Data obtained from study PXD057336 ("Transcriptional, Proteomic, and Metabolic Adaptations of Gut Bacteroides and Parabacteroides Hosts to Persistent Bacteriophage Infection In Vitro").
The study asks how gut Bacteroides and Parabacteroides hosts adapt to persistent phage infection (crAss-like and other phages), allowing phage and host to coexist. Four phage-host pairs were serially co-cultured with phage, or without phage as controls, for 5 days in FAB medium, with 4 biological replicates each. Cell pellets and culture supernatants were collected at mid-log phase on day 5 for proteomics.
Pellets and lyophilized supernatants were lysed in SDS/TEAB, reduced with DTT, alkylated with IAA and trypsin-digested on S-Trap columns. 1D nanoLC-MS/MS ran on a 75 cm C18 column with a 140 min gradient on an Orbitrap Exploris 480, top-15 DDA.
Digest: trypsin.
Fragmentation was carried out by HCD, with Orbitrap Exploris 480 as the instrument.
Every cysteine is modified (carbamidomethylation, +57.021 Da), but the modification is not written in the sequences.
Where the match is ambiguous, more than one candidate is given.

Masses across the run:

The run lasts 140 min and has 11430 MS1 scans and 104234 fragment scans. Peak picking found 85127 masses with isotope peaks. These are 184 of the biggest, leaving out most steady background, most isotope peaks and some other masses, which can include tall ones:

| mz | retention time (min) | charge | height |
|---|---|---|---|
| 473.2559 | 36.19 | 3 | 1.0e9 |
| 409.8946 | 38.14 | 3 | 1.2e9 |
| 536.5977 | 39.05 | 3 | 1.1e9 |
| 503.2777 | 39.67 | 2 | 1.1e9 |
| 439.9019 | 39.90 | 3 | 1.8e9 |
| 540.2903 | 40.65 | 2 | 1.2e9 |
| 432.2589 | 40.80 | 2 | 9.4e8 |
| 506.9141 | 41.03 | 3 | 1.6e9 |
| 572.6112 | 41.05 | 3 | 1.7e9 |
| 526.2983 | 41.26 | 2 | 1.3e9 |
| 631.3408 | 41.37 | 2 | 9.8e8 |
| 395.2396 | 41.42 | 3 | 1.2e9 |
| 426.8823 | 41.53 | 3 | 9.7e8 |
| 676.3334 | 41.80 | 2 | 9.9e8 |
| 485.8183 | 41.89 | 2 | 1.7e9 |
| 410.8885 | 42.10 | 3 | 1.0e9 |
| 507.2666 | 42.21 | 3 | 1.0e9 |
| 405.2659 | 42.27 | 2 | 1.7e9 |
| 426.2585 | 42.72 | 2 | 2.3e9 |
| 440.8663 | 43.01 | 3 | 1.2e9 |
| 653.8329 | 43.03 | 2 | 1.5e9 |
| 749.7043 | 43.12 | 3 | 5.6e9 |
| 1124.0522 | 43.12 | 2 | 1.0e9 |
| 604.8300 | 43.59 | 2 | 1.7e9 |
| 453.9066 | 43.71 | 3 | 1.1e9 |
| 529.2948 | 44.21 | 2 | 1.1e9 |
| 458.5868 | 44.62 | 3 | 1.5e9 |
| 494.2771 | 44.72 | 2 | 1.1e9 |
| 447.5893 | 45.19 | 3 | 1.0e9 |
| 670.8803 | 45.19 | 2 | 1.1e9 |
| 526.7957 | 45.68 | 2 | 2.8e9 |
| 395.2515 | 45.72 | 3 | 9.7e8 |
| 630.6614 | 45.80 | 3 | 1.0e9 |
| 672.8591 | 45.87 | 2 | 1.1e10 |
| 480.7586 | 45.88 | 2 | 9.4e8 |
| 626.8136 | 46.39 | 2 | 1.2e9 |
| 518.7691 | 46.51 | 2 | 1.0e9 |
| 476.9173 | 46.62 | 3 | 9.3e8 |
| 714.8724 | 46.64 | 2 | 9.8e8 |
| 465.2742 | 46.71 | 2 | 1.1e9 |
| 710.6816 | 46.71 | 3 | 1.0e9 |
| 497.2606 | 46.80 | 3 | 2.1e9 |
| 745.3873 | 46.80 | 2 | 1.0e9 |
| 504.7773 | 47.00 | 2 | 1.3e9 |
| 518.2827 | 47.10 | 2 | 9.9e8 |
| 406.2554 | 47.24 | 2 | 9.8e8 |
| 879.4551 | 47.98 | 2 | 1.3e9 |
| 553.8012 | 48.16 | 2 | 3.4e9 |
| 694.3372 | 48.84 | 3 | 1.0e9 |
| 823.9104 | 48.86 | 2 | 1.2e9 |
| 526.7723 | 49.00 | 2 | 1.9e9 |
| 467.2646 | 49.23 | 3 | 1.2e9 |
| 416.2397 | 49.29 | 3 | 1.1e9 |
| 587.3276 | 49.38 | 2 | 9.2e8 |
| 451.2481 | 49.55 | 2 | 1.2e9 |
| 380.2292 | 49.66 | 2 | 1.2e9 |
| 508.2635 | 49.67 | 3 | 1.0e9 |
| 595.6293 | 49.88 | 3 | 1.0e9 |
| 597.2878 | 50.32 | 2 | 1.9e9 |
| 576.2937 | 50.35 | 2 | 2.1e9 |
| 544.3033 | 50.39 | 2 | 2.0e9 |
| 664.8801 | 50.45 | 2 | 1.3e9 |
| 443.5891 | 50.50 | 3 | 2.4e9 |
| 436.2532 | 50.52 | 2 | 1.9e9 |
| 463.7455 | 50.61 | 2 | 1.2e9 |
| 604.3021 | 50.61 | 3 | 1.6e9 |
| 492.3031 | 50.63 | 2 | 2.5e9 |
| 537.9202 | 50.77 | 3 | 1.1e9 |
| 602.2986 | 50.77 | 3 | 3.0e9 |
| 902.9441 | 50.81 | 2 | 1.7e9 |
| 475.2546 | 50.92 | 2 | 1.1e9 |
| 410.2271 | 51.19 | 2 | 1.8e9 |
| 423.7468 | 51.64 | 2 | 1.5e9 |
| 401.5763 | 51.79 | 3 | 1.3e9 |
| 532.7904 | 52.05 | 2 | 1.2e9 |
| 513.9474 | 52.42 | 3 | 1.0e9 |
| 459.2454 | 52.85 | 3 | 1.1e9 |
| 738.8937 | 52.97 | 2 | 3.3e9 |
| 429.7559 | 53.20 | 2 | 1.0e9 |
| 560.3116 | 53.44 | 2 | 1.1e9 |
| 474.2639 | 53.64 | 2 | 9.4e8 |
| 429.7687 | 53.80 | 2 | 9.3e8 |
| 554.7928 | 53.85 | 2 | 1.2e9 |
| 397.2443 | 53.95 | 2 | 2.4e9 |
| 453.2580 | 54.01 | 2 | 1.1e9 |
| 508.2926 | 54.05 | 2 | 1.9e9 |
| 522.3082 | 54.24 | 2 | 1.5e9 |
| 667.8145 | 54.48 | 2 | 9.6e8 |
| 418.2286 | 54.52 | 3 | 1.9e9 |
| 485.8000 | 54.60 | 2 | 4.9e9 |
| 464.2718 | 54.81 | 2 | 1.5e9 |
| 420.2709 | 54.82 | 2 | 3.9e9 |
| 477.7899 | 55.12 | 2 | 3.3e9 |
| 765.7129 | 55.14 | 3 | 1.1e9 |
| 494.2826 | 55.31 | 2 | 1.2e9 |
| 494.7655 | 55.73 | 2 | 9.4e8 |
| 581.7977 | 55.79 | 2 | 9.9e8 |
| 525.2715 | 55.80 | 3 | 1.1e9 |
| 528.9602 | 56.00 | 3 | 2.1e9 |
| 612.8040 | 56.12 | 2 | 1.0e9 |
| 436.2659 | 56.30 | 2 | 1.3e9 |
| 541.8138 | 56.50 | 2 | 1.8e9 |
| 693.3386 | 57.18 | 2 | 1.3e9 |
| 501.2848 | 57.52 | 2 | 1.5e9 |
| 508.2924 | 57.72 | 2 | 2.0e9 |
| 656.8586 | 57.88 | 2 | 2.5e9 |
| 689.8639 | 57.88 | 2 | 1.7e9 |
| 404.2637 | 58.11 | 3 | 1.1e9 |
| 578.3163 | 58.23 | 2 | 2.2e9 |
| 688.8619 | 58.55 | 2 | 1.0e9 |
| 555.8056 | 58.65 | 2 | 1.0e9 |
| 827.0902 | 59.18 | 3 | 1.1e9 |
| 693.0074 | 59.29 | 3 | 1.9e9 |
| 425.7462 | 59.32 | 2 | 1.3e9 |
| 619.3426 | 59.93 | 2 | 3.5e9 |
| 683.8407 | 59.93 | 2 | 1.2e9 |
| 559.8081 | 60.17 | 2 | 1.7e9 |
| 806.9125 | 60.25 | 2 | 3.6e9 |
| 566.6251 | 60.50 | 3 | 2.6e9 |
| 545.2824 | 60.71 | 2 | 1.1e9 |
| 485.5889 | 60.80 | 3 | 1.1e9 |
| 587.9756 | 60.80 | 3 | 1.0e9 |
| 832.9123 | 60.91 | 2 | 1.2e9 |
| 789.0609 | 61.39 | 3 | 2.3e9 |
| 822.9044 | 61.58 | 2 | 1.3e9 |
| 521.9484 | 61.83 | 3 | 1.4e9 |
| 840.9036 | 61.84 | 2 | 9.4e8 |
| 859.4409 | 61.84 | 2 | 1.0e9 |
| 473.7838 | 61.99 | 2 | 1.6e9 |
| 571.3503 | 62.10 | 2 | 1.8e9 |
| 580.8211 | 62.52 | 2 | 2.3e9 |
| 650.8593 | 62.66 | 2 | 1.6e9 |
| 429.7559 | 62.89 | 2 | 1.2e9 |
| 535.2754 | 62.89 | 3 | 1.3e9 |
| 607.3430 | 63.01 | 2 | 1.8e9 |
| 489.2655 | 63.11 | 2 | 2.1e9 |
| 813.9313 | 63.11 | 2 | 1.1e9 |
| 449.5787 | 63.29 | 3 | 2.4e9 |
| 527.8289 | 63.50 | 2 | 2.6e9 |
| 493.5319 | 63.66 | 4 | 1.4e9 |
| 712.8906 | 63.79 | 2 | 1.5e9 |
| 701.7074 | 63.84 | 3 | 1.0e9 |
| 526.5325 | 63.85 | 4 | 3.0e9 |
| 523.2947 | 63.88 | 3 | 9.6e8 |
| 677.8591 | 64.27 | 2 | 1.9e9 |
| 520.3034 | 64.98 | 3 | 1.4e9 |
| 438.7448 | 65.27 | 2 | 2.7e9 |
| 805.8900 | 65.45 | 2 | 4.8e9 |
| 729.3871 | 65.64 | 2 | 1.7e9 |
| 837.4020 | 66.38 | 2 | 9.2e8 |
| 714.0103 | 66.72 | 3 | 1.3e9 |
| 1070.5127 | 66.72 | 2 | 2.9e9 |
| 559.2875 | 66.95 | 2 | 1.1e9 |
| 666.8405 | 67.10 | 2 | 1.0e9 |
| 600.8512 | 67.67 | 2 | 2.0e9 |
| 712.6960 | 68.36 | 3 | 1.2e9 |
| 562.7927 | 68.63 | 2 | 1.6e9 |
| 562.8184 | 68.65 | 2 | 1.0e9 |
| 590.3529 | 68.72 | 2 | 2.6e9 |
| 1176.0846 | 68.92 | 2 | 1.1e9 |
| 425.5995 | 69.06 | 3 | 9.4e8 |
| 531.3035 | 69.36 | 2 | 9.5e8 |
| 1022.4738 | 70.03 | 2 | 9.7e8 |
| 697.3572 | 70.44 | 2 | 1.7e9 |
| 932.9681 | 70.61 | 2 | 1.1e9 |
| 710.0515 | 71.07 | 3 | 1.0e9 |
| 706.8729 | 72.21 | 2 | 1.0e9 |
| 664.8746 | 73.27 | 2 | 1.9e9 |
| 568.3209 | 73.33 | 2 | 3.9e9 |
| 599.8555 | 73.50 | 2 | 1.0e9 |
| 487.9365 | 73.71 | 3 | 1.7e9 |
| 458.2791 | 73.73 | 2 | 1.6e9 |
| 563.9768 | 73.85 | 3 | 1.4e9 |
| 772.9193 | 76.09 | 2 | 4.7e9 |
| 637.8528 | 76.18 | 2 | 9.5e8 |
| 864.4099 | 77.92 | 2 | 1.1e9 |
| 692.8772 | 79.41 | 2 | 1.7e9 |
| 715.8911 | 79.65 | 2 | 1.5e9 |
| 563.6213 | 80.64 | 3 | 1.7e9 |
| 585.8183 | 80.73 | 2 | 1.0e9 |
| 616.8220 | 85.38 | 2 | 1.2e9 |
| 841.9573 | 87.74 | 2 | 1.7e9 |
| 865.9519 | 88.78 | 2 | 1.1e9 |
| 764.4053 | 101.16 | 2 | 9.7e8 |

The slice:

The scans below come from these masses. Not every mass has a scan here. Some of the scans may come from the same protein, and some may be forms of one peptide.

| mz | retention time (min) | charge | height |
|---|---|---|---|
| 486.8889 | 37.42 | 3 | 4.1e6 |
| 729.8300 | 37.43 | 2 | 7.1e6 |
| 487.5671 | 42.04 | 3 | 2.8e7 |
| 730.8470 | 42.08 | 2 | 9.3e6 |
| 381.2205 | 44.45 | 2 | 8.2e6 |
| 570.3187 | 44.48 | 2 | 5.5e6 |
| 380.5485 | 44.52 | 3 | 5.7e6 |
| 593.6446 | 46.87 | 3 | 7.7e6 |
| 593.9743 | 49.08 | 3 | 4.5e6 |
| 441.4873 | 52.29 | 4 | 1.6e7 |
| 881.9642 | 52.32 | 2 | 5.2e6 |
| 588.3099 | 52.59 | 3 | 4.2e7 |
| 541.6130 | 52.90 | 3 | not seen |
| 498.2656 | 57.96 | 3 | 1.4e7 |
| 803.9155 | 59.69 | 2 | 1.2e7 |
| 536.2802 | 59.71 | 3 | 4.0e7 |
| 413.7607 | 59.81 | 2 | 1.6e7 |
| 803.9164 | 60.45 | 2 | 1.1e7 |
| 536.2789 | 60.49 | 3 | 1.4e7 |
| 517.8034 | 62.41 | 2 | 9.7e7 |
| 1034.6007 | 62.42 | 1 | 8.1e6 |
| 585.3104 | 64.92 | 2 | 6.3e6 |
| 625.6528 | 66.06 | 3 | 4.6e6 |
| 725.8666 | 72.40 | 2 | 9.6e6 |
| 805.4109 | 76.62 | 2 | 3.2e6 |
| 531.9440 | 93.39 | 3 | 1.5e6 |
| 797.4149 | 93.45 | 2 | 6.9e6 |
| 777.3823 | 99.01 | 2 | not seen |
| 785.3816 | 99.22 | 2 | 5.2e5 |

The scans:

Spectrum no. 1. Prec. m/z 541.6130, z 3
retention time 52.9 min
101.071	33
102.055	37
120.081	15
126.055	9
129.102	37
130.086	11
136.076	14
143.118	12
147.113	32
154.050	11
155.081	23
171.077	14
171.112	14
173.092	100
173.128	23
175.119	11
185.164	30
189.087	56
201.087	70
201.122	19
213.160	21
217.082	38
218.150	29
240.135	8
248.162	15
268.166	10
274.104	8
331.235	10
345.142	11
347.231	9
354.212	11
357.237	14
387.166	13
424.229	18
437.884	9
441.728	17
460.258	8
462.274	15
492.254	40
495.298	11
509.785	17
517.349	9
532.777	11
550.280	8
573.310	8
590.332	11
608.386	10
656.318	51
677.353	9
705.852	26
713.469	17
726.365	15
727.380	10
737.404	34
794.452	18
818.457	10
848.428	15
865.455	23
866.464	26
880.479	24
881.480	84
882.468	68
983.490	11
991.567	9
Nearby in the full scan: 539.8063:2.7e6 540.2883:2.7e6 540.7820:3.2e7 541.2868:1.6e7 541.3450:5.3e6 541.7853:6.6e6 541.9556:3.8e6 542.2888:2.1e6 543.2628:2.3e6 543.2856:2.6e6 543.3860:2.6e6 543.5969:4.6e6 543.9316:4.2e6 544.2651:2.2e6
Rank 1: AENGM[Oxidation]IYDPVTIKR
Match confidence: high
From: Inosine-5'-monophosphate dehydrogenase (guaB, A0A3E4KQ92, Bacteroides intestinalis)
Fragment ions:
102.055: E immonium
136.076: Y immonium
173.092: a2
175.119: y1
201.087: b2
357.237: y6^2+
517.349: y4
713.469: y6
991.567: y8

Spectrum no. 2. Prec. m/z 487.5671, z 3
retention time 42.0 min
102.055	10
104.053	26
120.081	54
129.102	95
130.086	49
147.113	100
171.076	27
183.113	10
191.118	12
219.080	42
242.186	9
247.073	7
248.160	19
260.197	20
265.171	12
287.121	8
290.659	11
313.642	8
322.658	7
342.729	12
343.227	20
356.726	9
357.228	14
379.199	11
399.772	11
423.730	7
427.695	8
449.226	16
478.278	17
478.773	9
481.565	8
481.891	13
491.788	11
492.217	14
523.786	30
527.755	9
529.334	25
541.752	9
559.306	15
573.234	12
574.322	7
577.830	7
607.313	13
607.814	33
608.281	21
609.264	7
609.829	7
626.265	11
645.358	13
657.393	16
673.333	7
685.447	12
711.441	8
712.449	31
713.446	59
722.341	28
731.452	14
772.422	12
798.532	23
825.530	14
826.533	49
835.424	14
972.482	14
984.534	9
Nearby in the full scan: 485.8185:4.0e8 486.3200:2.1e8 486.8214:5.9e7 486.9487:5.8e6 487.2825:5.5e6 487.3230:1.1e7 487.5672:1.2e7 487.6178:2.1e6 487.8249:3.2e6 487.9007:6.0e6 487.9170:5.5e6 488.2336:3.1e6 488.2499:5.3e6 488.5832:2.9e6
Rank 1: DMNKHIDEVMTK
Match confidence: very high
From: Inosine-5'-monophosphate dehydrogenase (guaB, A0A3E4KQ92, Bacteroides intestinalis)
Fragment ions:
102.055: E immonium
104.053: M immonium
129.102: y1-18
130.086: y1-17
147.113: y1
219.080: a2
247.073: b2
248.160: y2
313.642: b5^2+
379.199: y3
427.695: b7^2+
449.226: y11^3+
481.565: precursor-18^3+
481.891: precursor-17^3+
492.217: b8^2+
541.752: b9^2+
607.313: y5
607.814: y10^2+
626.265: b5
673.333: y11^2+
722.341: y6
835.424: y7
972.482: y8

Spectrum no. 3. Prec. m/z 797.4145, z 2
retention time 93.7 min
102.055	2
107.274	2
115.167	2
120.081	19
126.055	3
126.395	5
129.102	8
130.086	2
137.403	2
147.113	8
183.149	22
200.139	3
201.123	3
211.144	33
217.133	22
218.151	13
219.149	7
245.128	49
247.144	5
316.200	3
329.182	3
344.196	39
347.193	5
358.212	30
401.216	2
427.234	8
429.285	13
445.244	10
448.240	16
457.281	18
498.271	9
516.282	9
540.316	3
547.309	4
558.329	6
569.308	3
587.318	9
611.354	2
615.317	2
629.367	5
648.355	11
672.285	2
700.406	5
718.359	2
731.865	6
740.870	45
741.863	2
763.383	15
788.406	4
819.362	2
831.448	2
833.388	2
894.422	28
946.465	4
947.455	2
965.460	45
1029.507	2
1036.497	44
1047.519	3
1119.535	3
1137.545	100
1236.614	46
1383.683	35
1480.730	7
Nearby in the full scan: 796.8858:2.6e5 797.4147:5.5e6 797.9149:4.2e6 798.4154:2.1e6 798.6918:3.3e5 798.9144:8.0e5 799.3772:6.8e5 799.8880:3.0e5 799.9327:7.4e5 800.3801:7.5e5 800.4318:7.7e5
Rank 1: IPFVTAAMDTVTEAK
Match confidence: very high
From: Inosine-5'-monophosphate dehydrogenase (guaB, A0A3E4KQ92, Bacteroides intestinalis)
Fragment ions:
102.055: E immonium
120.081: F immonium
129.102: y1-18
130.086: y1-17
147.113: y1
183.149: a2
200.139: y2-18
201.123: y2-17
211.144: b2
217.133: int(PF-28)
218.151: y2
219.149: int(FV-28)
245.128: int(PF)
247.144: int(FV)
329.182: y3-18
344.196: int(PFV)
347.193: y3
358.212: b3
429.285: a4
445.244: int(PFVT)
448.240: y4
457.281: b4
516.282: int(PFVTA)
540.316: b5-18
547.309: y5
558.329: b5
587.318: int(PFVTAA)
611.354: b6-18
629.367: b6
648.355: y6
700.406: b7
731.865: y14-18^2+
740.870: y14^2+
763.383: y7
788.406: precursor-18^2+
831.448: b8
894.422: y8
946.465: b9
947.455: y9-18
965.460: y9
1029.507: b10-18
1036.497: y10
1047.519: b10
1119.535: y11-18
1137.545: y11
1236.614: y12
1383.683: y13
1480.730: y14

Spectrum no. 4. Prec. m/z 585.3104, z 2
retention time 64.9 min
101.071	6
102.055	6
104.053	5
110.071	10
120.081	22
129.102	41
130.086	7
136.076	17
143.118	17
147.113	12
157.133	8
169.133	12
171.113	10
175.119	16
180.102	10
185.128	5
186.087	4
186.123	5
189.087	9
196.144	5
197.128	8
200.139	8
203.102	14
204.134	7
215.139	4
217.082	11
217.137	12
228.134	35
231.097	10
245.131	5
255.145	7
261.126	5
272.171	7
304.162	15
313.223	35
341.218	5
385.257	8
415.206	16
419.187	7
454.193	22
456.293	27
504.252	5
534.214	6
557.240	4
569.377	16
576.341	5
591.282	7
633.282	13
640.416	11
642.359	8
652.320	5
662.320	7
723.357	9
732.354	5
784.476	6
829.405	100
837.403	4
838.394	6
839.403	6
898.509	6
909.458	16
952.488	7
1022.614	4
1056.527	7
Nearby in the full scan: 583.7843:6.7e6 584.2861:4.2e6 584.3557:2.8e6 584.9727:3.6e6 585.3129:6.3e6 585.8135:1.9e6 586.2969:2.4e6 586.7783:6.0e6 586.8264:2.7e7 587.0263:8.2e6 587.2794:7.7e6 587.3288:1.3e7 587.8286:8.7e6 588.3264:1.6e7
Rank 1: IGGIPVVDDER
Match confidence: very high
From: Inosine-5'-monophosphate dehydrogenase (guaB, A0A3E4KQ92, Bacteroides intestinalis)
Fragment ions:
102.055: E immonium
143.118: a2
171.113: b2
175.119: y1
200.139: a3
228.134: b3
304.162: y2
313.223: a4
341.218: b4
415.206: y7^2+
419.187: y3
534.214: y4
633.282: y5
732.354: y6
829.405: y7
1056.527: y10
Probable co-eluting peptide: TELCHTLNGSALALPR (3+, m/z 584.98): b2 231.097, y2 272.171, y3 385.257, y4 456.293, y5 569.377, y6 640.416, y9 898.509

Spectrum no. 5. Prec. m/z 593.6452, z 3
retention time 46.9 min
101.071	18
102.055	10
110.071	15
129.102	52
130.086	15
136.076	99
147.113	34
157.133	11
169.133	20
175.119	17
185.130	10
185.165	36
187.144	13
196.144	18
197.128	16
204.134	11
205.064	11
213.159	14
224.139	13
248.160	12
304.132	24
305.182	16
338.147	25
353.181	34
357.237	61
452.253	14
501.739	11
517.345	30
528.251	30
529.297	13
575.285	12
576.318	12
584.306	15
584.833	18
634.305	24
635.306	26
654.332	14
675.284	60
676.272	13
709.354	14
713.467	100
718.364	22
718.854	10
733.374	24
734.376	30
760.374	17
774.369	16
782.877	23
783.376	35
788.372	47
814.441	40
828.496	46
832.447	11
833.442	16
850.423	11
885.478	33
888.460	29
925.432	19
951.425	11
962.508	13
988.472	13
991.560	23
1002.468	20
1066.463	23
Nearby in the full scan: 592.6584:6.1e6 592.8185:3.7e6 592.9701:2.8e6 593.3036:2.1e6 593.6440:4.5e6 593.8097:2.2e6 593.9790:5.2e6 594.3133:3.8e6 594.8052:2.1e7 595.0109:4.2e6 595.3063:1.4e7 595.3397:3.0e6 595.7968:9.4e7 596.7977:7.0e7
Relative to scan 1, the neutral mass is about 156.10 Da heavier. Shared peaks include that scan's y1, y4, y6, y6^2+ and y8.
Rank 1: RAENGM[Oxidation]IYDPVTIKR
Match confidence: very high
From: Inosine-5'-monophosphate dehydrogenase (guaB, A0A3E4KQ92, Bacteroides intestinalis)
Fragment ions:
102.055: E immonium
136.076: Y immonium
175.119: y1
338.147: b6^2+
357.237: y6^2+
517.345: y4
528.251: b5
675.284: b6
713.467: y6
760.374: a7
788.372: b7
828.496: y7
991.560: y8
1002.468: b9-64
1066.463: b9

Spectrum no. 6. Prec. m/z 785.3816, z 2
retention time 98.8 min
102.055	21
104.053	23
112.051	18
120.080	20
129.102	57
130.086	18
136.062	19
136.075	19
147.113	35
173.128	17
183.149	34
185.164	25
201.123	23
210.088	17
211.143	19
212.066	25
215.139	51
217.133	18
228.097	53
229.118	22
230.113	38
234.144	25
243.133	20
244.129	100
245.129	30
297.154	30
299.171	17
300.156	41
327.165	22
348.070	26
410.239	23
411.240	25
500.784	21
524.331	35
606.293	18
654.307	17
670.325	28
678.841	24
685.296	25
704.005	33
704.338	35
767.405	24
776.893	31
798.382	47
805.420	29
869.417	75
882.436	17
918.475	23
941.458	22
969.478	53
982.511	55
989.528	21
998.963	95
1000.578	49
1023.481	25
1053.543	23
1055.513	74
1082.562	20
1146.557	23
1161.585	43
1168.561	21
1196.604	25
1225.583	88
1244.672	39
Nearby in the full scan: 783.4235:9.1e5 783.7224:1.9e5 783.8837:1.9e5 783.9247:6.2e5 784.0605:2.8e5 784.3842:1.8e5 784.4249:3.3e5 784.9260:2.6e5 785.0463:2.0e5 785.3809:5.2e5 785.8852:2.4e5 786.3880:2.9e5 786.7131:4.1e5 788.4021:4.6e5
Rank 1: GSTVGDALALM[Oxidation]AEYR
Match confidence: very high
From: Inosine-5'-monophosphate dehydrogenase (guaB, A0A3E4KQ92, Bacteroides intestinalis)
Fragment ions:
102.055: E immonium
104.053: M immonium
136.075: Y immonium
228.097: b3-18
300.156: int(DAL)
327.165: b4-18
654.307: y12-17^2+
685.296: y5
704.338: y13-18^2+
798.382: y6
805.420: y7-64
869.417: y7
982.511: y8
1053.543: y9
1161.585: y11-64
1168.561: y10
1225.583: y11

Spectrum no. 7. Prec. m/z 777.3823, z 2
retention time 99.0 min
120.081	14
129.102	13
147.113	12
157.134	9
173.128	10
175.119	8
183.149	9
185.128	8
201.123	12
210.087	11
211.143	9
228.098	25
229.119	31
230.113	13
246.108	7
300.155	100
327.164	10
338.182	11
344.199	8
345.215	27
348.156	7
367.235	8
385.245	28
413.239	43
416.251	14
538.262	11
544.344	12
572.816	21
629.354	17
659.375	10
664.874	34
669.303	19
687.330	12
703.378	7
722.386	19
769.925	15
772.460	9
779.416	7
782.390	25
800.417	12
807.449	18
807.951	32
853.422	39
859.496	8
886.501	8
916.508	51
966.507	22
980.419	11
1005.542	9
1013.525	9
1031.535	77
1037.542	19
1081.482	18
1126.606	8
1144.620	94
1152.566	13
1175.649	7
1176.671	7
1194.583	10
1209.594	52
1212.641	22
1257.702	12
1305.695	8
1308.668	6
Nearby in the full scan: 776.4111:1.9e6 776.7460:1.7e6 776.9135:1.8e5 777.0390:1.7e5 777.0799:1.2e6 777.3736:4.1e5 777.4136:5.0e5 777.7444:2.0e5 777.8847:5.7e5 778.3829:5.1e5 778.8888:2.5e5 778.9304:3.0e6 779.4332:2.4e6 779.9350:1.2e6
Relative to scan 6, this peptide measures about 16.00 Da lighter. Moved by the same mass: scan 6's y5 to 669.303, y6 to 782.390, y7 to 853.422, y8 to 966.507, y9 to 1037.542.
Rank 1: GSTVGDALALMAEYR
Match confidence: very high
From: Inosine-5'-monophosphate dehydrogenase (guaB, A0A3E4KQ92, Bacteroides intestinalis)
Fragment ions:
175.119: y1
228.098: b3-18
246.108: b3
300.155: int(DAL)
327.164: b4-18
338.182: y2
538.262: y4
669.303: y5
782.390: y6
853.422: y7
966.507: y8
1037.542: y9
1152.566: y10
1209.594: y11
1308.668: y12

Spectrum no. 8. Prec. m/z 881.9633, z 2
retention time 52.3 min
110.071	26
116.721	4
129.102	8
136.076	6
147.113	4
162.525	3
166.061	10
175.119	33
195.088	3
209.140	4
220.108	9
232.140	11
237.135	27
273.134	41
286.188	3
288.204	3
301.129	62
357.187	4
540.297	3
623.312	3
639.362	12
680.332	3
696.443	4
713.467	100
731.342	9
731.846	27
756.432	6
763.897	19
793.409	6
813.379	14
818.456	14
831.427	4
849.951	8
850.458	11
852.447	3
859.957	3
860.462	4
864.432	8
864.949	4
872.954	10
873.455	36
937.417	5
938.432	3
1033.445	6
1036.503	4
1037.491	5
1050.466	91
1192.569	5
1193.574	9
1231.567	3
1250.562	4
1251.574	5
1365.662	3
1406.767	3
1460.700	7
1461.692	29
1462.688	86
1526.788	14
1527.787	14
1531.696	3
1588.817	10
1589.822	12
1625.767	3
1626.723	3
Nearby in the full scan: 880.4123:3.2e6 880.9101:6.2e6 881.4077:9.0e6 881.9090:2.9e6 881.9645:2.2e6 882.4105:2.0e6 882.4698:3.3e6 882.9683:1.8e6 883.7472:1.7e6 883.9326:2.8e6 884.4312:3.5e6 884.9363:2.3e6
Relative to scan 5, this peptide measures about 16.00 Da lighter. Recurring here: that scan's y1 and y6. Shifted by that mass: scan 5's b9 to 1050.466.
Rank 1: RAENGMIYDPVTIKR
Match confidence: high
From: Inosine-5'-monophosphate dehydrogenase (guaB, A0A3E4KQ92, Bacteroides intestinalis)
Fragment ions:
136.076: Y immonium
175.119: y1
286.188: y2-17
357.187: b3
696.443: y6-17
713.467: y6
872.954: precursor-18^2+
873.455: precursor-17^2+
1033.445: b9-17
1050.466: b9
1588.817: b14
1589.822: b14 isotope

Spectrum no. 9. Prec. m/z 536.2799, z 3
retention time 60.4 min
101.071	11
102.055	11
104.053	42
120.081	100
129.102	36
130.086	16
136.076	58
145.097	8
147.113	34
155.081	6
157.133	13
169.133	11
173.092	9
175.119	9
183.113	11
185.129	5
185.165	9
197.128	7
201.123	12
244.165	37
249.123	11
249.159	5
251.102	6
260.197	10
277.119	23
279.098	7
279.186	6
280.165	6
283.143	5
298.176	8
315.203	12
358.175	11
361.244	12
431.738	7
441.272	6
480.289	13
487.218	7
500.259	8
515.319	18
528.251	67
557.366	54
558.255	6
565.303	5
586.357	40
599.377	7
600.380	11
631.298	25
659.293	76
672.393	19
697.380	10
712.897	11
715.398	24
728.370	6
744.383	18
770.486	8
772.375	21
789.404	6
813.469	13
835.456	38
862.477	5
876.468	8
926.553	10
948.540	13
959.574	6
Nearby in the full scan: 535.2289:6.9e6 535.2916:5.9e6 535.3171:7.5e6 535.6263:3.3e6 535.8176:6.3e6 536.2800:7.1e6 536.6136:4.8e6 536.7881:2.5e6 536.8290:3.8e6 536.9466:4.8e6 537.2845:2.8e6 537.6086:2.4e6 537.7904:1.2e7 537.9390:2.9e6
Rank 1: RAENGMIYDPVTIK
Match confidence: very high
From: Inosine-5'-monophosphate dehydrogenase (guaB, A0A3E4KQ92, Bacteroides intestinalis)
Fragment ions:
102.055: E immonium
104.053: M immonium
129.102: y1-18
130.086: y1-17
136.076: Y immonium
147.113: y1
169.133: int(PV-28)
183.113: int(VT-18)
197.128: int(PV)
201.123: int(VT)
251.102: int(YD-28)
260.197: y2
279.098: int(YD)
279.186: y5^2+
280.165: int(PVT-18)
298.176: int(PVT)
361.244: y3
500.259: a5
528.251: b5
557.366: y5
631.298: a6
659.293: b6
672.393: y6
744.383: a7
772.375: b7
835.456: y7
948.540: y8

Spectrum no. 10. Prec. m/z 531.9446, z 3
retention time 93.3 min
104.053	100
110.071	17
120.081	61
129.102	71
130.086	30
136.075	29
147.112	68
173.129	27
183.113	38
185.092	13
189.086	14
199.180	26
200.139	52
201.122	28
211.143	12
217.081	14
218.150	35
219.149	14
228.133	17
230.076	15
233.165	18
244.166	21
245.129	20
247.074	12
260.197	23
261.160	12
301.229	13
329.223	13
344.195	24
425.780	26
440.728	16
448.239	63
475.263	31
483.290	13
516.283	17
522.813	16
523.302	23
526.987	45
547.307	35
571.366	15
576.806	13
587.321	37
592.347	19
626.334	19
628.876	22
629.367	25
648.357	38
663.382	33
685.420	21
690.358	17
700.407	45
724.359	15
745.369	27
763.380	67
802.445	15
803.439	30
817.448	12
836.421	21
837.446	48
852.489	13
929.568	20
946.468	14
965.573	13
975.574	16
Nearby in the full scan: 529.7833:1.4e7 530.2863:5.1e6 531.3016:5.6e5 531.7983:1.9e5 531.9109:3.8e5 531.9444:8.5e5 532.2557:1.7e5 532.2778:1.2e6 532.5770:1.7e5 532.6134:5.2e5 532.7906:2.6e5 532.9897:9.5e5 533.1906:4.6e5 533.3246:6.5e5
The same neutral mass as scan 3, at another charge and at about the same time. The peaks in common include that scan's b7, b9, y1, y2, y4, y5, y6 and y7.
Rank 1: IPFVTAAMDTVTEAK
Match confidence: very high
From: Inosine-5'-monophosphate dehydrogenase (guaB, A0A3E4KQ92, Bacteroides intestinalis)
Fragment ions:
104.053: M immonium
120.081: F immonium
129.102: y1-18
130.086: y1-17
147.112: y1
200.139: y2-18
201.122: y2-17
211.143: b2
218.150: y2
344.195: int(PFV)
448.239: y4
516.283: int(PFVTA)
547.307: y5
587.321: int(PFVTAA)
629.367: b6
648.357: y6
700.407: b7
745.369: y7-18
763.380: y7
946.468: b9

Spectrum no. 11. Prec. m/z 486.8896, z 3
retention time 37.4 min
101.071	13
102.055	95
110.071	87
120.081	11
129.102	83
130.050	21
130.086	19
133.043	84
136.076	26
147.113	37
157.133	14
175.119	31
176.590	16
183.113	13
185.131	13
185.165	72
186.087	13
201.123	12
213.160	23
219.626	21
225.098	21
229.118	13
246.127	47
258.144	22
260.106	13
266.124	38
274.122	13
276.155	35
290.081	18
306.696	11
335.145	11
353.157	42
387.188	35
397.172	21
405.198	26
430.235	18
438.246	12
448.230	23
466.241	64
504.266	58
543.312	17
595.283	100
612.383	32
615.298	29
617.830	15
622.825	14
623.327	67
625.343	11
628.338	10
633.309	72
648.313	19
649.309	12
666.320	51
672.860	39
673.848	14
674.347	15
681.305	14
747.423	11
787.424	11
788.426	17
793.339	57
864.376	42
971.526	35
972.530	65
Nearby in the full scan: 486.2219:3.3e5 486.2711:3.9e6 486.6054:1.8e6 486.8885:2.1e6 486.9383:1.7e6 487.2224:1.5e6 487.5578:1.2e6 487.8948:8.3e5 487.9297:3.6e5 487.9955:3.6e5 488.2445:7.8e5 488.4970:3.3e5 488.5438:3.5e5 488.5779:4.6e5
Rank 1: HQSLEACEVEEK
Match confidence: very high
From: site-specific DNA-methyltransferase (adenine-specific) (DWX27_01965, A0A412PJZ8, Bacteroides intestinalis)
Fragment ions:
101.071: Q immonium
102.055: E immonium
110.071: H immonium
129.102: y1-18
130.086: y1-17
133.043: C(cam) immonium
147.113: y1
183.113: int(SL-18)
201.123: int(SL)
229.118: int(EV)
258.144: y2-18
266.124: b2
276.155: y2
290.081: int(CE)
335.145: b3-18
353.157: b3
387.188: y3-18
397.172: y6^2+
405.198: y3
438.246: a4
448.230: b4-18
466.241: b4
504.266: y4
595.283: b5
615.298: y5-18
633.309: y5
648.313: b6-18
666.320: b6
793.339: y6
864.376: y7

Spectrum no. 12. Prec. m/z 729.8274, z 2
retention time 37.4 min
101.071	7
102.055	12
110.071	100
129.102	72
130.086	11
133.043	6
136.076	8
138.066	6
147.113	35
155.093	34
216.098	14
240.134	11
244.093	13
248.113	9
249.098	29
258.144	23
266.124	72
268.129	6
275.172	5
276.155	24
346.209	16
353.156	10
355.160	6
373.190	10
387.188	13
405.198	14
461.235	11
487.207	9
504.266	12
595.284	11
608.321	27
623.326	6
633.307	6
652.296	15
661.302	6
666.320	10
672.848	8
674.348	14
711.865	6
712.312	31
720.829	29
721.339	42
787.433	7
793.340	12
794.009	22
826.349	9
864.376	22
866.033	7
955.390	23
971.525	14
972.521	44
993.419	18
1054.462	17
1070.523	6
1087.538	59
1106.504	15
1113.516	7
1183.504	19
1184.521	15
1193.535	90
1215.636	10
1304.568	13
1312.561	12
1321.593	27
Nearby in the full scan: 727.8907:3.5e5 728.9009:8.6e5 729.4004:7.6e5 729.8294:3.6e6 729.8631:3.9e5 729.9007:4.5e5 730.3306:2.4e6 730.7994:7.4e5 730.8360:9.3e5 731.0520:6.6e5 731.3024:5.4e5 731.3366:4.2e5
The same neutral mass as scan 11, at another charge and at about the same time. Shared peaks include scan 11's b6, y1, y2, y3, y4, y5, y6 and y7.
Rank 1: HQSLEACEVEEK
Match confidence: very high
From: site-specific DNA-methyltransferase (adenine-specific) (DWX27_01965, A0A412PJZ8, Bacteroides intestinalis)
Fragment ions:
101.071: Q immonium
102.055: E immonium
110.071: H immonium
129.102: y1-18
130.086: y1-17
133.043: C(cam) immonium
147.113: y1
216.098: int(QS)
248.113: b2-18
249.098: b2-17
258.144: y2-18
266.124: b2
276.155: y2
353.156: b3
387.188: y3-18
405.198: y3
504.266: y4
595.284: b5
633.307: y5
652.296: y11-18^2+
661.302: y11^2+
666.320: b6
720.829: precursor-18^2+
793.340: y6
826.349: b7
864.376: y7
955.390: b8
993.419: y8
1054.462: b9
1106.504: y9
1183.504: b10
1193.535: y10
1304.568: y11-17
1321.593: y11

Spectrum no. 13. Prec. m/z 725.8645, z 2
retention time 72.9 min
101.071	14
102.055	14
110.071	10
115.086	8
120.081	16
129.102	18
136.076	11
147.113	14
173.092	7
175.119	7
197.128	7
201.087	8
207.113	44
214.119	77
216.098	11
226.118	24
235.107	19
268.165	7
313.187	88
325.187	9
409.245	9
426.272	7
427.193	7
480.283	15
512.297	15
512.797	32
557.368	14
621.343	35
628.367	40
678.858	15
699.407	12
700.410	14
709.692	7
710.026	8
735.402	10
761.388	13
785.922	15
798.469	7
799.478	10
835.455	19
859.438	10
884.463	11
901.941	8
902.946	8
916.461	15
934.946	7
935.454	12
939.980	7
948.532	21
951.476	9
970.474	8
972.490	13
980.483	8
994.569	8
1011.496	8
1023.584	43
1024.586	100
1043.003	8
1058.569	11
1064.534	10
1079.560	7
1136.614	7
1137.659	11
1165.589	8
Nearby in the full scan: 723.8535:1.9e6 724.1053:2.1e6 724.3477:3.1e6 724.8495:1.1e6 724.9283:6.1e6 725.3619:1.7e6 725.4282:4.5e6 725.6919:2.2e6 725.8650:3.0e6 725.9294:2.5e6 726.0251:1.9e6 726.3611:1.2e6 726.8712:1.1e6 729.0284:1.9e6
Against scan 9, this peptide measures about 156.10 Da lighter. The peaks in common include scan 9's y1, y5, y7 and y8.
Rank 1: AENGMIYDPVTIK
Match confidence: high
From: Inosine-5'-monophosphate dehydrogenase (guaB, A0A3E4KQ92, Bacteroides intestinalis)
Fragment ions:
102.055: E immonium
129.102: y1-18
136.076: Y immonium
147.113: y1
173.092: a2
201.087: b2
557.368: y5
835.455: y7
948.532: y8
1079.560: y9
1136.614: y10
Probable co-eluting peptide: VNVLPQVAPPTVSK (2+, m/z 724.93): b2 214.119, b3 313.187, b4 426.272, y6 628.367, y7 699.407, y8 798.469, y10 1023.584

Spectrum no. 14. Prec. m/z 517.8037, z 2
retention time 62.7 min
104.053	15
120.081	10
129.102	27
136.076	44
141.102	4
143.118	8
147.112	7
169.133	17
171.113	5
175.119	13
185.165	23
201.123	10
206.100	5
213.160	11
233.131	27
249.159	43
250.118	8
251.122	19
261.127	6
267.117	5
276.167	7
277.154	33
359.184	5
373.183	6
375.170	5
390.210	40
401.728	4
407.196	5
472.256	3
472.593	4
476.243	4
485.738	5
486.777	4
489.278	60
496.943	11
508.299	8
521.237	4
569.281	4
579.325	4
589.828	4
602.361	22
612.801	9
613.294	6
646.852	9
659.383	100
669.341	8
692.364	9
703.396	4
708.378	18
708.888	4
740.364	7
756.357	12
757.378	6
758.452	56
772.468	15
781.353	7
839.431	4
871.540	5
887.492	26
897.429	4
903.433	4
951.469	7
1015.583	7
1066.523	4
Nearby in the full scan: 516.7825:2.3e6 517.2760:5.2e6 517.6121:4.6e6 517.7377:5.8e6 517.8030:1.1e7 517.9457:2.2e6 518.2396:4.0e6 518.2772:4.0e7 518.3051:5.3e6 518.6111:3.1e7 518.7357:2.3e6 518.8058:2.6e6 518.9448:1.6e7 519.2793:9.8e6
Rank 1: YLVGIVTNR
Match confidence: very high
From: Inosine-5'-monophosphate dehydrogenase (guaB, A0A3E4KQ92, Bacteroides intestinalis)
Fragment ions:
136.076: Y immonium
143.118: int(GI-28)
171.113: int(GI)
175.119: y1
185.165: int(LV-28)
201.123: int(VT)
213.160: int(LV)
249.159: a2
277.154: b2
373.183: y3-17
390.210: y3
472.256: y4-17
489.278: y4
602.361: y5
659.383: y6
758.452: y7
871.540: y8
Probable co-eluting peptide: M[Oxidation]INYKDLGLVNTR (3+, m/z 518.28): b2 261.127, y2 276.167, b3 375.170, y7 772.468, b6 781.353, y8 887.492, y9 1015.583

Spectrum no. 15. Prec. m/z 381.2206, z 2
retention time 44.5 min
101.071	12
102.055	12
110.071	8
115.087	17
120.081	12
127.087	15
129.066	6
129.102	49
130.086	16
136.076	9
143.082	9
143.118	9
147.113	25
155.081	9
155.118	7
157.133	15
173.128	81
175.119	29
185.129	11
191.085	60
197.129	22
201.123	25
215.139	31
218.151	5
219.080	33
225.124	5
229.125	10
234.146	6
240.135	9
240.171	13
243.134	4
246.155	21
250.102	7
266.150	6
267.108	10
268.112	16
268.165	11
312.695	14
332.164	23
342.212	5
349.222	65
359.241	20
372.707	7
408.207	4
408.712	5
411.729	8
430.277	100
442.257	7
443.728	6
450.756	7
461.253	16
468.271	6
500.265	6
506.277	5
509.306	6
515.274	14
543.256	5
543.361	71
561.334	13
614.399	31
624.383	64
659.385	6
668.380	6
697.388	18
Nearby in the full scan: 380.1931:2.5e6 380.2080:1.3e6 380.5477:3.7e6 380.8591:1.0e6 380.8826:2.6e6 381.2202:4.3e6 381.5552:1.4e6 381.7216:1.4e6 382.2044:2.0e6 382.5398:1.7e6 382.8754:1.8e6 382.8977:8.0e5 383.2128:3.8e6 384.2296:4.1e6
Rank 1: M[Oxidation]AIAIAR
Match confidence: very high
From: Inosine-5'-monophosphate dehydrogenase (guaB, A0A3E4KQ92, Bacteroides intestinalis)
Fragment ions:
155.081: b2-64
175.119: y1
191.085: a2
219.080: b2
246.155: y2
268.165: b3-64
332.164: b3
342.212: y3-17
349.222: precursor-64^2+
359.241: y3
372.707: precursor-17^2+
430.277: y4
543.361: y5
614.399: y6

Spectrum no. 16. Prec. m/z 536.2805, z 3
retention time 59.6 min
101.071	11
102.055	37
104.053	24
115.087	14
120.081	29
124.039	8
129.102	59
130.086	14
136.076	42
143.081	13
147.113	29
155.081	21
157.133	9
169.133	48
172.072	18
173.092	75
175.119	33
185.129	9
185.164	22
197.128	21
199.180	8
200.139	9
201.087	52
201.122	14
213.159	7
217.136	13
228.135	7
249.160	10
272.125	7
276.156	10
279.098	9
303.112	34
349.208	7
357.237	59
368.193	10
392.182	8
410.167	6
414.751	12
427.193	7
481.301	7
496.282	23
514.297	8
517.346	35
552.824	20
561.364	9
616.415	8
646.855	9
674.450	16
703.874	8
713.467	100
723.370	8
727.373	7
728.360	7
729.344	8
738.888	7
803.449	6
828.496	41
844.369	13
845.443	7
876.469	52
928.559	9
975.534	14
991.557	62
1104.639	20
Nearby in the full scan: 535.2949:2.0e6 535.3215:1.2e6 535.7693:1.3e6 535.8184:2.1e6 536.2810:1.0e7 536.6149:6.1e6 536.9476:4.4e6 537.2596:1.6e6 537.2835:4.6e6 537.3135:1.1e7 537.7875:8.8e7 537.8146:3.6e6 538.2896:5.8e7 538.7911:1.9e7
Against scan 1, this peptide measures about 16.00 Da lighter. The peaks in common include that scan's b2, y1, y4, y6, y6^2+ and y8.
Rank 1: AENGMIYDPVTIKR
Match confidence: very high
From: Inosine-5'-monophosphate dehydrogenase (guaB, A0A3E4KQ92, Bacteroides intestinalis)
Fragment ions:
102.055: E immonium
104.053: M immonium
136.076: Y immonium
169.133: int(PV-28)
172.072: int(NG)
173.092: a2
175.119: y1
197.128: int(PV)
200.139: y3-17^2+
201.087: b2
201.122: int(VT)
279.098: int(YD)
303.112: int(NGM)
357.237: y6^2+
392.182: int(IYD)
414.751: y7^2+
496.282: y8^2+
517.346: y4
552.824: y9^2+
616.415: y5
646.855: y11^2+
703.874: y12^2+
713.467: y6
828.496: y7
991.557: y8
1104.639: y9

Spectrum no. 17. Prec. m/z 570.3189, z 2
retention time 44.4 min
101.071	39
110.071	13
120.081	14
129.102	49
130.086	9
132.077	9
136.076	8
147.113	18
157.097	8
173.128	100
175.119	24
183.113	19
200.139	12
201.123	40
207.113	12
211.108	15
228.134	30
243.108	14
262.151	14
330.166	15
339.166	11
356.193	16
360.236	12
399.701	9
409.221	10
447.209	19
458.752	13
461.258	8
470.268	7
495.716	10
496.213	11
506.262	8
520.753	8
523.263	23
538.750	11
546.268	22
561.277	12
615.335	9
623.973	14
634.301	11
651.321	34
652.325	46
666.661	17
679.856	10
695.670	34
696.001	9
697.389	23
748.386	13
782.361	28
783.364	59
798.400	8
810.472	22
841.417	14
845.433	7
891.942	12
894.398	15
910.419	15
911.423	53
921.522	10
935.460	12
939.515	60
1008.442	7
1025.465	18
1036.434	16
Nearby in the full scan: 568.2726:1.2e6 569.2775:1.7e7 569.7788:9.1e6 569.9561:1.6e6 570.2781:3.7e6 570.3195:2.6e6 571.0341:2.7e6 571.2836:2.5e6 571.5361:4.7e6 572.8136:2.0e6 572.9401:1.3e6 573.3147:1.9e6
Rank 1: TVELSTKFSK
Match confidence: high
From: Inosine-5'-monophosphate dehydrogenase (guaB, A0A3E4KQ92, Bacteroides intestinalis)
Fragment ions:
120.081: F immonium
129.102: y1-18
130.086: y1-17
147.113: y1
173.128: a2
183.113: b2-18
201.123: b2
330.166: b3
461.258: y8-18^2+
697.389: y6
810.472: y7
939.515: y8
Probable co-eluting peptide: LNQMQNFSR (2+, m/z 569.28): y1 175.119, b2 228.134, y2 262.151, b3 356.193, y3 409.221, y4 523.263, y5 651.321, y6 782.361, y7 910.419

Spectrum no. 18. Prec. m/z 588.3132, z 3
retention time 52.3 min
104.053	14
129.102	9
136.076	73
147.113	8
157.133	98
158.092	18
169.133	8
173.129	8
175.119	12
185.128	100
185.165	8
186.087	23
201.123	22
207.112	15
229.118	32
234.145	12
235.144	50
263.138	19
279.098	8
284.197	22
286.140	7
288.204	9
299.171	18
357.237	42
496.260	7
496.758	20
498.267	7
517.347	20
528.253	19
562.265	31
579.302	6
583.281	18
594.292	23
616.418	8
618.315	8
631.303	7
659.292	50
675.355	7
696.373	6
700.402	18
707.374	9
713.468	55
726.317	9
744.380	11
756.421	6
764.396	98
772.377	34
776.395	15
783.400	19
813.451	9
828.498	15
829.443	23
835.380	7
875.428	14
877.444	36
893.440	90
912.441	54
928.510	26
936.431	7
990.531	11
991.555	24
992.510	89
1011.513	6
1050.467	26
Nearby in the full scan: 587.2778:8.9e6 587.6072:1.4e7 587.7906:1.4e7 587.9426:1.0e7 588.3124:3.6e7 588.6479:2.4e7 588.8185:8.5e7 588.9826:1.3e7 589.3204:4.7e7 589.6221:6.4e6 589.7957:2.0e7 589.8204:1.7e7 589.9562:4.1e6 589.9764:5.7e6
The same neutral mass as scan 8, at another charge and at about the same time. The peaks in common include that scan's b9, y1 and y6.
Rank 1: RAENGMIYDPVTIKR
Match confidence: very high
From: Inosine-5'-monophosphate dehydrogenase (guaB, A0A3E4KQ92, Bacteroides intestinalis)
Fragment ions:
104.053: M immonium
136.076: Y immonium
158.092: y1-17
175.119: y1
357.237: y6^2+
517.347: y4
528.253: b5
616.418: y5
631.303: a6
659.292: b6
713.468: y6
744.380: a7
772.377: b7
828.498: y7
991.555: y8
1050.467: b9
Probable co-eluting peptide: AIVEGINM[Oxidation]VSK (2+, m/z 588.82): y1 147.113, b2 185.128, y2 234.145, b3 284.197, y5 594.292, y6 707.374, y7 764.396, y8 893.440, y9 992.510

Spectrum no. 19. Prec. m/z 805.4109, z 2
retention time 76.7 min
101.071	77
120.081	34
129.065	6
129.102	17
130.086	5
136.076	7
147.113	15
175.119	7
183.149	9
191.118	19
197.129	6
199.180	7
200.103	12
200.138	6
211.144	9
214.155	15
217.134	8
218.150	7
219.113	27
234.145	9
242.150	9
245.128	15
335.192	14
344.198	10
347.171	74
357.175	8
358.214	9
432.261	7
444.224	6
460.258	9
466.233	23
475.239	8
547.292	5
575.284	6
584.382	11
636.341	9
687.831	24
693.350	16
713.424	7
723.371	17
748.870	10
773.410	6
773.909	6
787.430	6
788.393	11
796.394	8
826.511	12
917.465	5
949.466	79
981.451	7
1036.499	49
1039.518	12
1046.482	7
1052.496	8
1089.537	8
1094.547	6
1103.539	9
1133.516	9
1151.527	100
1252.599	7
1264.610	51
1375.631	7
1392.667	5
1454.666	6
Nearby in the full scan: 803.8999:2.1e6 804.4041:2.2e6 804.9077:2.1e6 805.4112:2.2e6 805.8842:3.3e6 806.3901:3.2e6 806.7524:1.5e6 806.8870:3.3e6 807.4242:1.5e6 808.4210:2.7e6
Against scan 3, the neutral mass is about 15.99 Da heavier. Recurring here: that scan's b2, b3, y1 and y2. Shifted by that mass, divided by the ion's charge: scan 3's y9 to 981.451, y10 to 1052.496, y12 to 1252.599, y14^2+ to 748.870.
Rank 1: IPFVTAAM[Oxidation]DTVTEAK
Match confidence: high
From: Inosine-5'-monophosphate dehydrogenase (guaB, A0A3E4KQ92, Bacteroides intestinalis)
Fragment ions:
120.081: F immonium
129.102: y1-18
130.086: y1-17
147.113: y1
183.149: a2
200.138: y2-18
211.144: b2
218.150: y2
358.214: b3
748.870: y14^2+
773.410: precursor-64^2+
773.909: precursor-64^2+ isotope
796.394: precursor-18^2+
981.451: y9
1052.496: y10
1089.537: y11-64
1252.599: y12
1392.667: b13
Probable co-eluting peptide: FAQIDSPESGIMTSK (2+, m/z 805.89): b2 219.113, y2 234.145, y3 335.192, b3 347.171, b4 460.258, y4 466.233, b5 575.284, y6 636.341, y7 723.371, y9 949.466, y10 1036.499, y11 1151.527, y12 1264.610

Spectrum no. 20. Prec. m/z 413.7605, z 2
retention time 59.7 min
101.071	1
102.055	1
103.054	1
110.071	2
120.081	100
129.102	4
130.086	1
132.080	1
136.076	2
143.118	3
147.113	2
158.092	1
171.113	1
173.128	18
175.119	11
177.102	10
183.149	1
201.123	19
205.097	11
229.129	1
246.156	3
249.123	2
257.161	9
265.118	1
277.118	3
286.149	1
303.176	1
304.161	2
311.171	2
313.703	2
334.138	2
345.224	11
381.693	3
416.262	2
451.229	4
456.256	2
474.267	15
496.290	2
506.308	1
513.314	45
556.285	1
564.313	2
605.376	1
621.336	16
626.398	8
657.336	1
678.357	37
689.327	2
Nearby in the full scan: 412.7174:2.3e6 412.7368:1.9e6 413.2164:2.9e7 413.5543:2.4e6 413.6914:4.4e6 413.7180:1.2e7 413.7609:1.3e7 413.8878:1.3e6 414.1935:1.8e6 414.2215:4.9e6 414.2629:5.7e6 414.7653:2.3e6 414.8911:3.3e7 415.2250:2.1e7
Rank 1: SLIPLQR
Match confidence: very high
From: site-specific DNA-methyltransferase (adenine-specific) (DWX27_01965, A0A412PJZ8, Bacteroides intestinalis)
Fragment ions:
101.071: Q immonium
158.092: y1-17
173.128: a2
175.119: y1
201.123: b2
257.161: y4^2+
286.149: y2-17
303.176: y2
313.703: y5^2+
416.262: y3
496.290: y4-17
513.314: y4
626.398: y5
Probable co-eluting peptide: FGFEVAR (2+, m/z 413.22): b2 205.097, y2 246.156, y3 345.224, y4 474.267, y5 621.336, y6 678.357

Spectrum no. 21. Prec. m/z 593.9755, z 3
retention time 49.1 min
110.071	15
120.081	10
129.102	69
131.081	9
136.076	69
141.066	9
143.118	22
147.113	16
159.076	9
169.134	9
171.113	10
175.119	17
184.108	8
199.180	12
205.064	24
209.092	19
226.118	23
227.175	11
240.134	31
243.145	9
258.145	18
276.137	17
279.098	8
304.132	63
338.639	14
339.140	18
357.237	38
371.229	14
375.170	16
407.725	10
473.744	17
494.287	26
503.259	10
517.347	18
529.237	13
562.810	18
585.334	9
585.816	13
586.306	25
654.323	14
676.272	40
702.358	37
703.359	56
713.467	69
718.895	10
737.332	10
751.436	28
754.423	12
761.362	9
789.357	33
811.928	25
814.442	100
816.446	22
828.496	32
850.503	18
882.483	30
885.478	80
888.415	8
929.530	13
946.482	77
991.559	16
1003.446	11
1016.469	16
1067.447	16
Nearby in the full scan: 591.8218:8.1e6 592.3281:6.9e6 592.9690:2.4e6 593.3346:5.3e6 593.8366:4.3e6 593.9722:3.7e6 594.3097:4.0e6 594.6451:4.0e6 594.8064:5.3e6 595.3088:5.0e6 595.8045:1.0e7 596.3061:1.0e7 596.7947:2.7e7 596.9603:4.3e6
Compared with scan 5, the neutral mass is about 0.99 Da heavier. The peaks in common include that scan's y1, y4, y6, y6^2+, y7 and y8. Moved by the same mass, divided by the ion's charge: that scan's b5 to 529.237, b6 to 676.272, b6^2+ to 338.639, b7 to 789.357, b9 to 1067.447.
Rank 1: RAEN[Deamidated]GM[Oxidation]IYDPVTIKR
Match confidence: high
From: Inosine-5'-monophosphate dehydrogenase (guaB, A0A3E4KQ92, Bacteroides intestinalis)
Fragment ions:
136.076: Y immonium
175.119: y1
338.639: b6^2+
357.237: y6^2+
517.347: y4
529.237: b5
676.272: b6
703.359: y12-18^2+
713.467: y6
761.362: a7
789.357: b7
828.496: y7
991.559: y8
1003.446: b9-64
1067.447: b9

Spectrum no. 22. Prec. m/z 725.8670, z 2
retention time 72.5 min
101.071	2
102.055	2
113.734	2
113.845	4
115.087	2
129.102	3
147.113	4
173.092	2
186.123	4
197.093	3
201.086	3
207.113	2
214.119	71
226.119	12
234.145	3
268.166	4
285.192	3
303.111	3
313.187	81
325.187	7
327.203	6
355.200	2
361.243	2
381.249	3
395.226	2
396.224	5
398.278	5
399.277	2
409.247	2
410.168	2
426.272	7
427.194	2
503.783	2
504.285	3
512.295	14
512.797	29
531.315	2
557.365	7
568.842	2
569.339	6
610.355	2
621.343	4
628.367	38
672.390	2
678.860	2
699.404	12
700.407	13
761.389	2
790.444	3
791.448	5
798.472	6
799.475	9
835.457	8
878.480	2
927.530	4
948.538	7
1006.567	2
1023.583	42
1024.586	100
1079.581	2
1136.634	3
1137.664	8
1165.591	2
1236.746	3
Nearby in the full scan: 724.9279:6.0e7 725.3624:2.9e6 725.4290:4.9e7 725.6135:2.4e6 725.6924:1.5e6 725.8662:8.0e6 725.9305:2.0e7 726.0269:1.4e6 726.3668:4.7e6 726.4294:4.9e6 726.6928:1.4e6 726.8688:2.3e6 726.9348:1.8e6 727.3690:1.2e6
The same precursor as scan 13 and at about the same time. The peaks in common include scan 13's b2, y1, y5, y7, y8 and y9.
Rank 1: AENGMIYDPVTIK
Match confidence: high
From: Inosine-5'-monophosphate dehydrogenase (guaB, A0A3E4KQ92, Bacteroides intestinalis)
Fragment ions:
102.055: E immonium
129.102: y1-18
147.113: y1
173.092: a2
201.086: b2
361.243: y3
557.365: y5
672.390: y6
835.457: y7
948.538: y8
1079.581: y9
Probable co-eluting peptide: VNVLPQVAPPTVSK (2+, m/z 724.93): b2 214.119, y2 234.145, b3 313.187, b4 426.272, y5 531.315, y6 628.367, y7 699.404, y8 798.472, y10 1023.583

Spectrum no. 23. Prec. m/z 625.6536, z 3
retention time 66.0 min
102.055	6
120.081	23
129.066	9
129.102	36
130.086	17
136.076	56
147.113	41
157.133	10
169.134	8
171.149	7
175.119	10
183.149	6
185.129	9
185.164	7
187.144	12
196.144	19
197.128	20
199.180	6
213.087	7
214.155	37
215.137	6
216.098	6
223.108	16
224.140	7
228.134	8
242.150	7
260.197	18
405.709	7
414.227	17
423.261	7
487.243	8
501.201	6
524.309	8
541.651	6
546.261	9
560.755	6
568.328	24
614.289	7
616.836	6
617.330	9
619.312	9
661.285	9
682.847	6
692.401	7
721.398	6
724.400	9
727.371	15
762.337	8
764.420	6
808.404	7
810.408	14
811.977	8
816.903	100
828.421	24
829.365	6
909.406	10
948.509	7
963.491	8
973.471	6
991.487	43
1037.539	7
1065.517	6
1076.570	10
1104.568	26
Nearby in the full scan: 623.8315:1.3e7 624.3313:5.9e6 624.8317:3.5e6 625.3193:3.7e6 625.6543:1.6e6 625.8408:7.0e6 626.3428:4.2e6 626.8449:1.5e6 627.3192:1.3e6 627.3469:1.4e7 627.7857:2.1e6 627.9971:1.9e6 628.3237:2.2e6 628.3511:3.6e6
Rank 1: QIPIREIDFTDQNER picked at isotope +1
Match confidence: high
From: site-specific DNA-methyltransferase (adenine-specific) (DWX27_01965, A0A412PJZ8, Bacteroides intestinalis)
Fragment ions:
102.055: E immonium
120.081: F immonium
175.119: y1
214.155: a2
224.140: b2-18
242.150: b2
546.261: y4
619.312: precursor-18^3+
661.285: y5
724.400: int(PIREID)
762.337: y6
816.903: y13^2+
909.406: y7
948.509: b8-17

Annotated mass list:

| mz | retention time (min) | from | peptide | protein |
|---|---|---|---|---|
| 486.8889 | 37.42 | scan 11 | HQSLEACEVEEK | site-specific DNA-methyltransferase (adenine-specific) (A0A412PJZ8) |
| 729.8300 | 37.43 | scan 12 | HQSLEACEVEEK | site-specific DNA-methyltransferase (adenine-specific) (A0A412PJZ8) |
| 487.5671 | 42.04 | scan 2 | DMNKHIDEVMTK | guaB |
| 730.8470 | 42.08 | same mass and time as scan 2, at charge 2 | DMNKHIDEVMTK | guaB |
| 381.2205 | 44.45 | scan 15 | M[Oxidation]AIAIAR | guaB |
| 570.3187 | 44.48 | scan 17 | TVELSTKFSK | guaB |
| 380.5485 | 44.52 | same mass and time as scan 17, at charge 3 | TVELSTKFSK | guaB |
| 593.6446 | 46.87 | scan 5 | RAENGM[Oxidation]IYDPVTIKR | guaB |
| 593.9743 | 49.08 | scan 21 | RAEN[Deamidated]GM[Oxidation]IYDPVTIKR | guaB |
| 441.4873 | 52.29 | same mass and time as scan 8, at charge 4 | RAENGMIYDPVTIKR | guaB |
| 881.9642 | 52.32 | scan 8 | RAENGMIYDPVTIKR | guaB |
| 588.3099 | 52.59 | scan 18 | RAENGMIYDPVTIKR | guaB |
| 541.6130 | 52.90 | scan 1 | AENGM[Oxidation]IYDPVTIKR | guaB |
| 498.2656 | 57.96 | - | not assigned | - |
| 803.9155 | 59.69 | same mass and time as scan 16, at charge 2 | AENGMIYDPVTIKR | guaB |
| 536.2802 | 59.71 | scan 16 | AENGMIYDPVTIKR | guaB |
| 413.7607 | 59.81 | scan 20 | SLIPLQR | site-specific DNA-methyltransferase (adenine-specific) (A0A412PJZ8) |
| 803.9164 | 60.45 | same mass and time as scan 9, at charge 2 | RAENGMIYDPVTIK | guaB |
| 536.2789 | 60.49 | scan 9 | RAENGMIYDPVTIK | guaB |
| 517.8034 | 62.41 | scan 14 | YLVGIVTNR | guaB |
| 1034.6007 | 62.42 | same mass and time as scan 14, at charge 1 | YLVGIVTNR | guaB |
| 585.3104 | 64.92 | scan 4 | IGGIPVVDDER | guaB |
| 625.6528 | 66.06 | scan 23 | QIPIREIDFTDQNER picked at isotope +1 | site-specific DNA-methyltransferase (adenine-specific) (A0A412PJZ8) |
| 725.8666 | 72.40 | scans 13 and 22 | AENGMIYDPVTIK | guaB |
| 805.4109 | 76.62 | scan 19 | IPFVTAAM[Oxidation]DTVTEAK | guaB |
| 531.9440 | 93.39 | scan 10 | IPFVTAAMDTVTEAK | guaB |
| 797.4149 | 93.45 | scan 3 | IPFVTAAMDTVTEAK | guaB |
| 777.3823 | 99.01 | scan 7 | GSTVGDALALMAEYR | guaB |
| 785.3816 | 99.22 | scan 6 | GSTVGDALALM[Oxidation]AEYR | guaB |

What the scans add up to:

- Scans 1, 2, 3, 4, 5, 6, 7, 8, 9, 10, 13, 14, 15, 16, 17, 18, 19, 21 and 22: 11 peptides of Inosine-5'-monophosphate dehydrogenase (guaB, A0A3E4KQ92, Bacteroides intestinalis). These scans cover residues 31-40, 46-67, 92-141 and 148-159 of its 491 residues.
- Scans 11, 12, 20 and 23: 3 peptides of site-specific DNA-methyltransferase (adenine-specific) (DWX27_01965, A0A412PJZ8, Bacteroides intestinalis). These scans cover residues 830-841, 920-934 and 963-969 of its 1006 residues.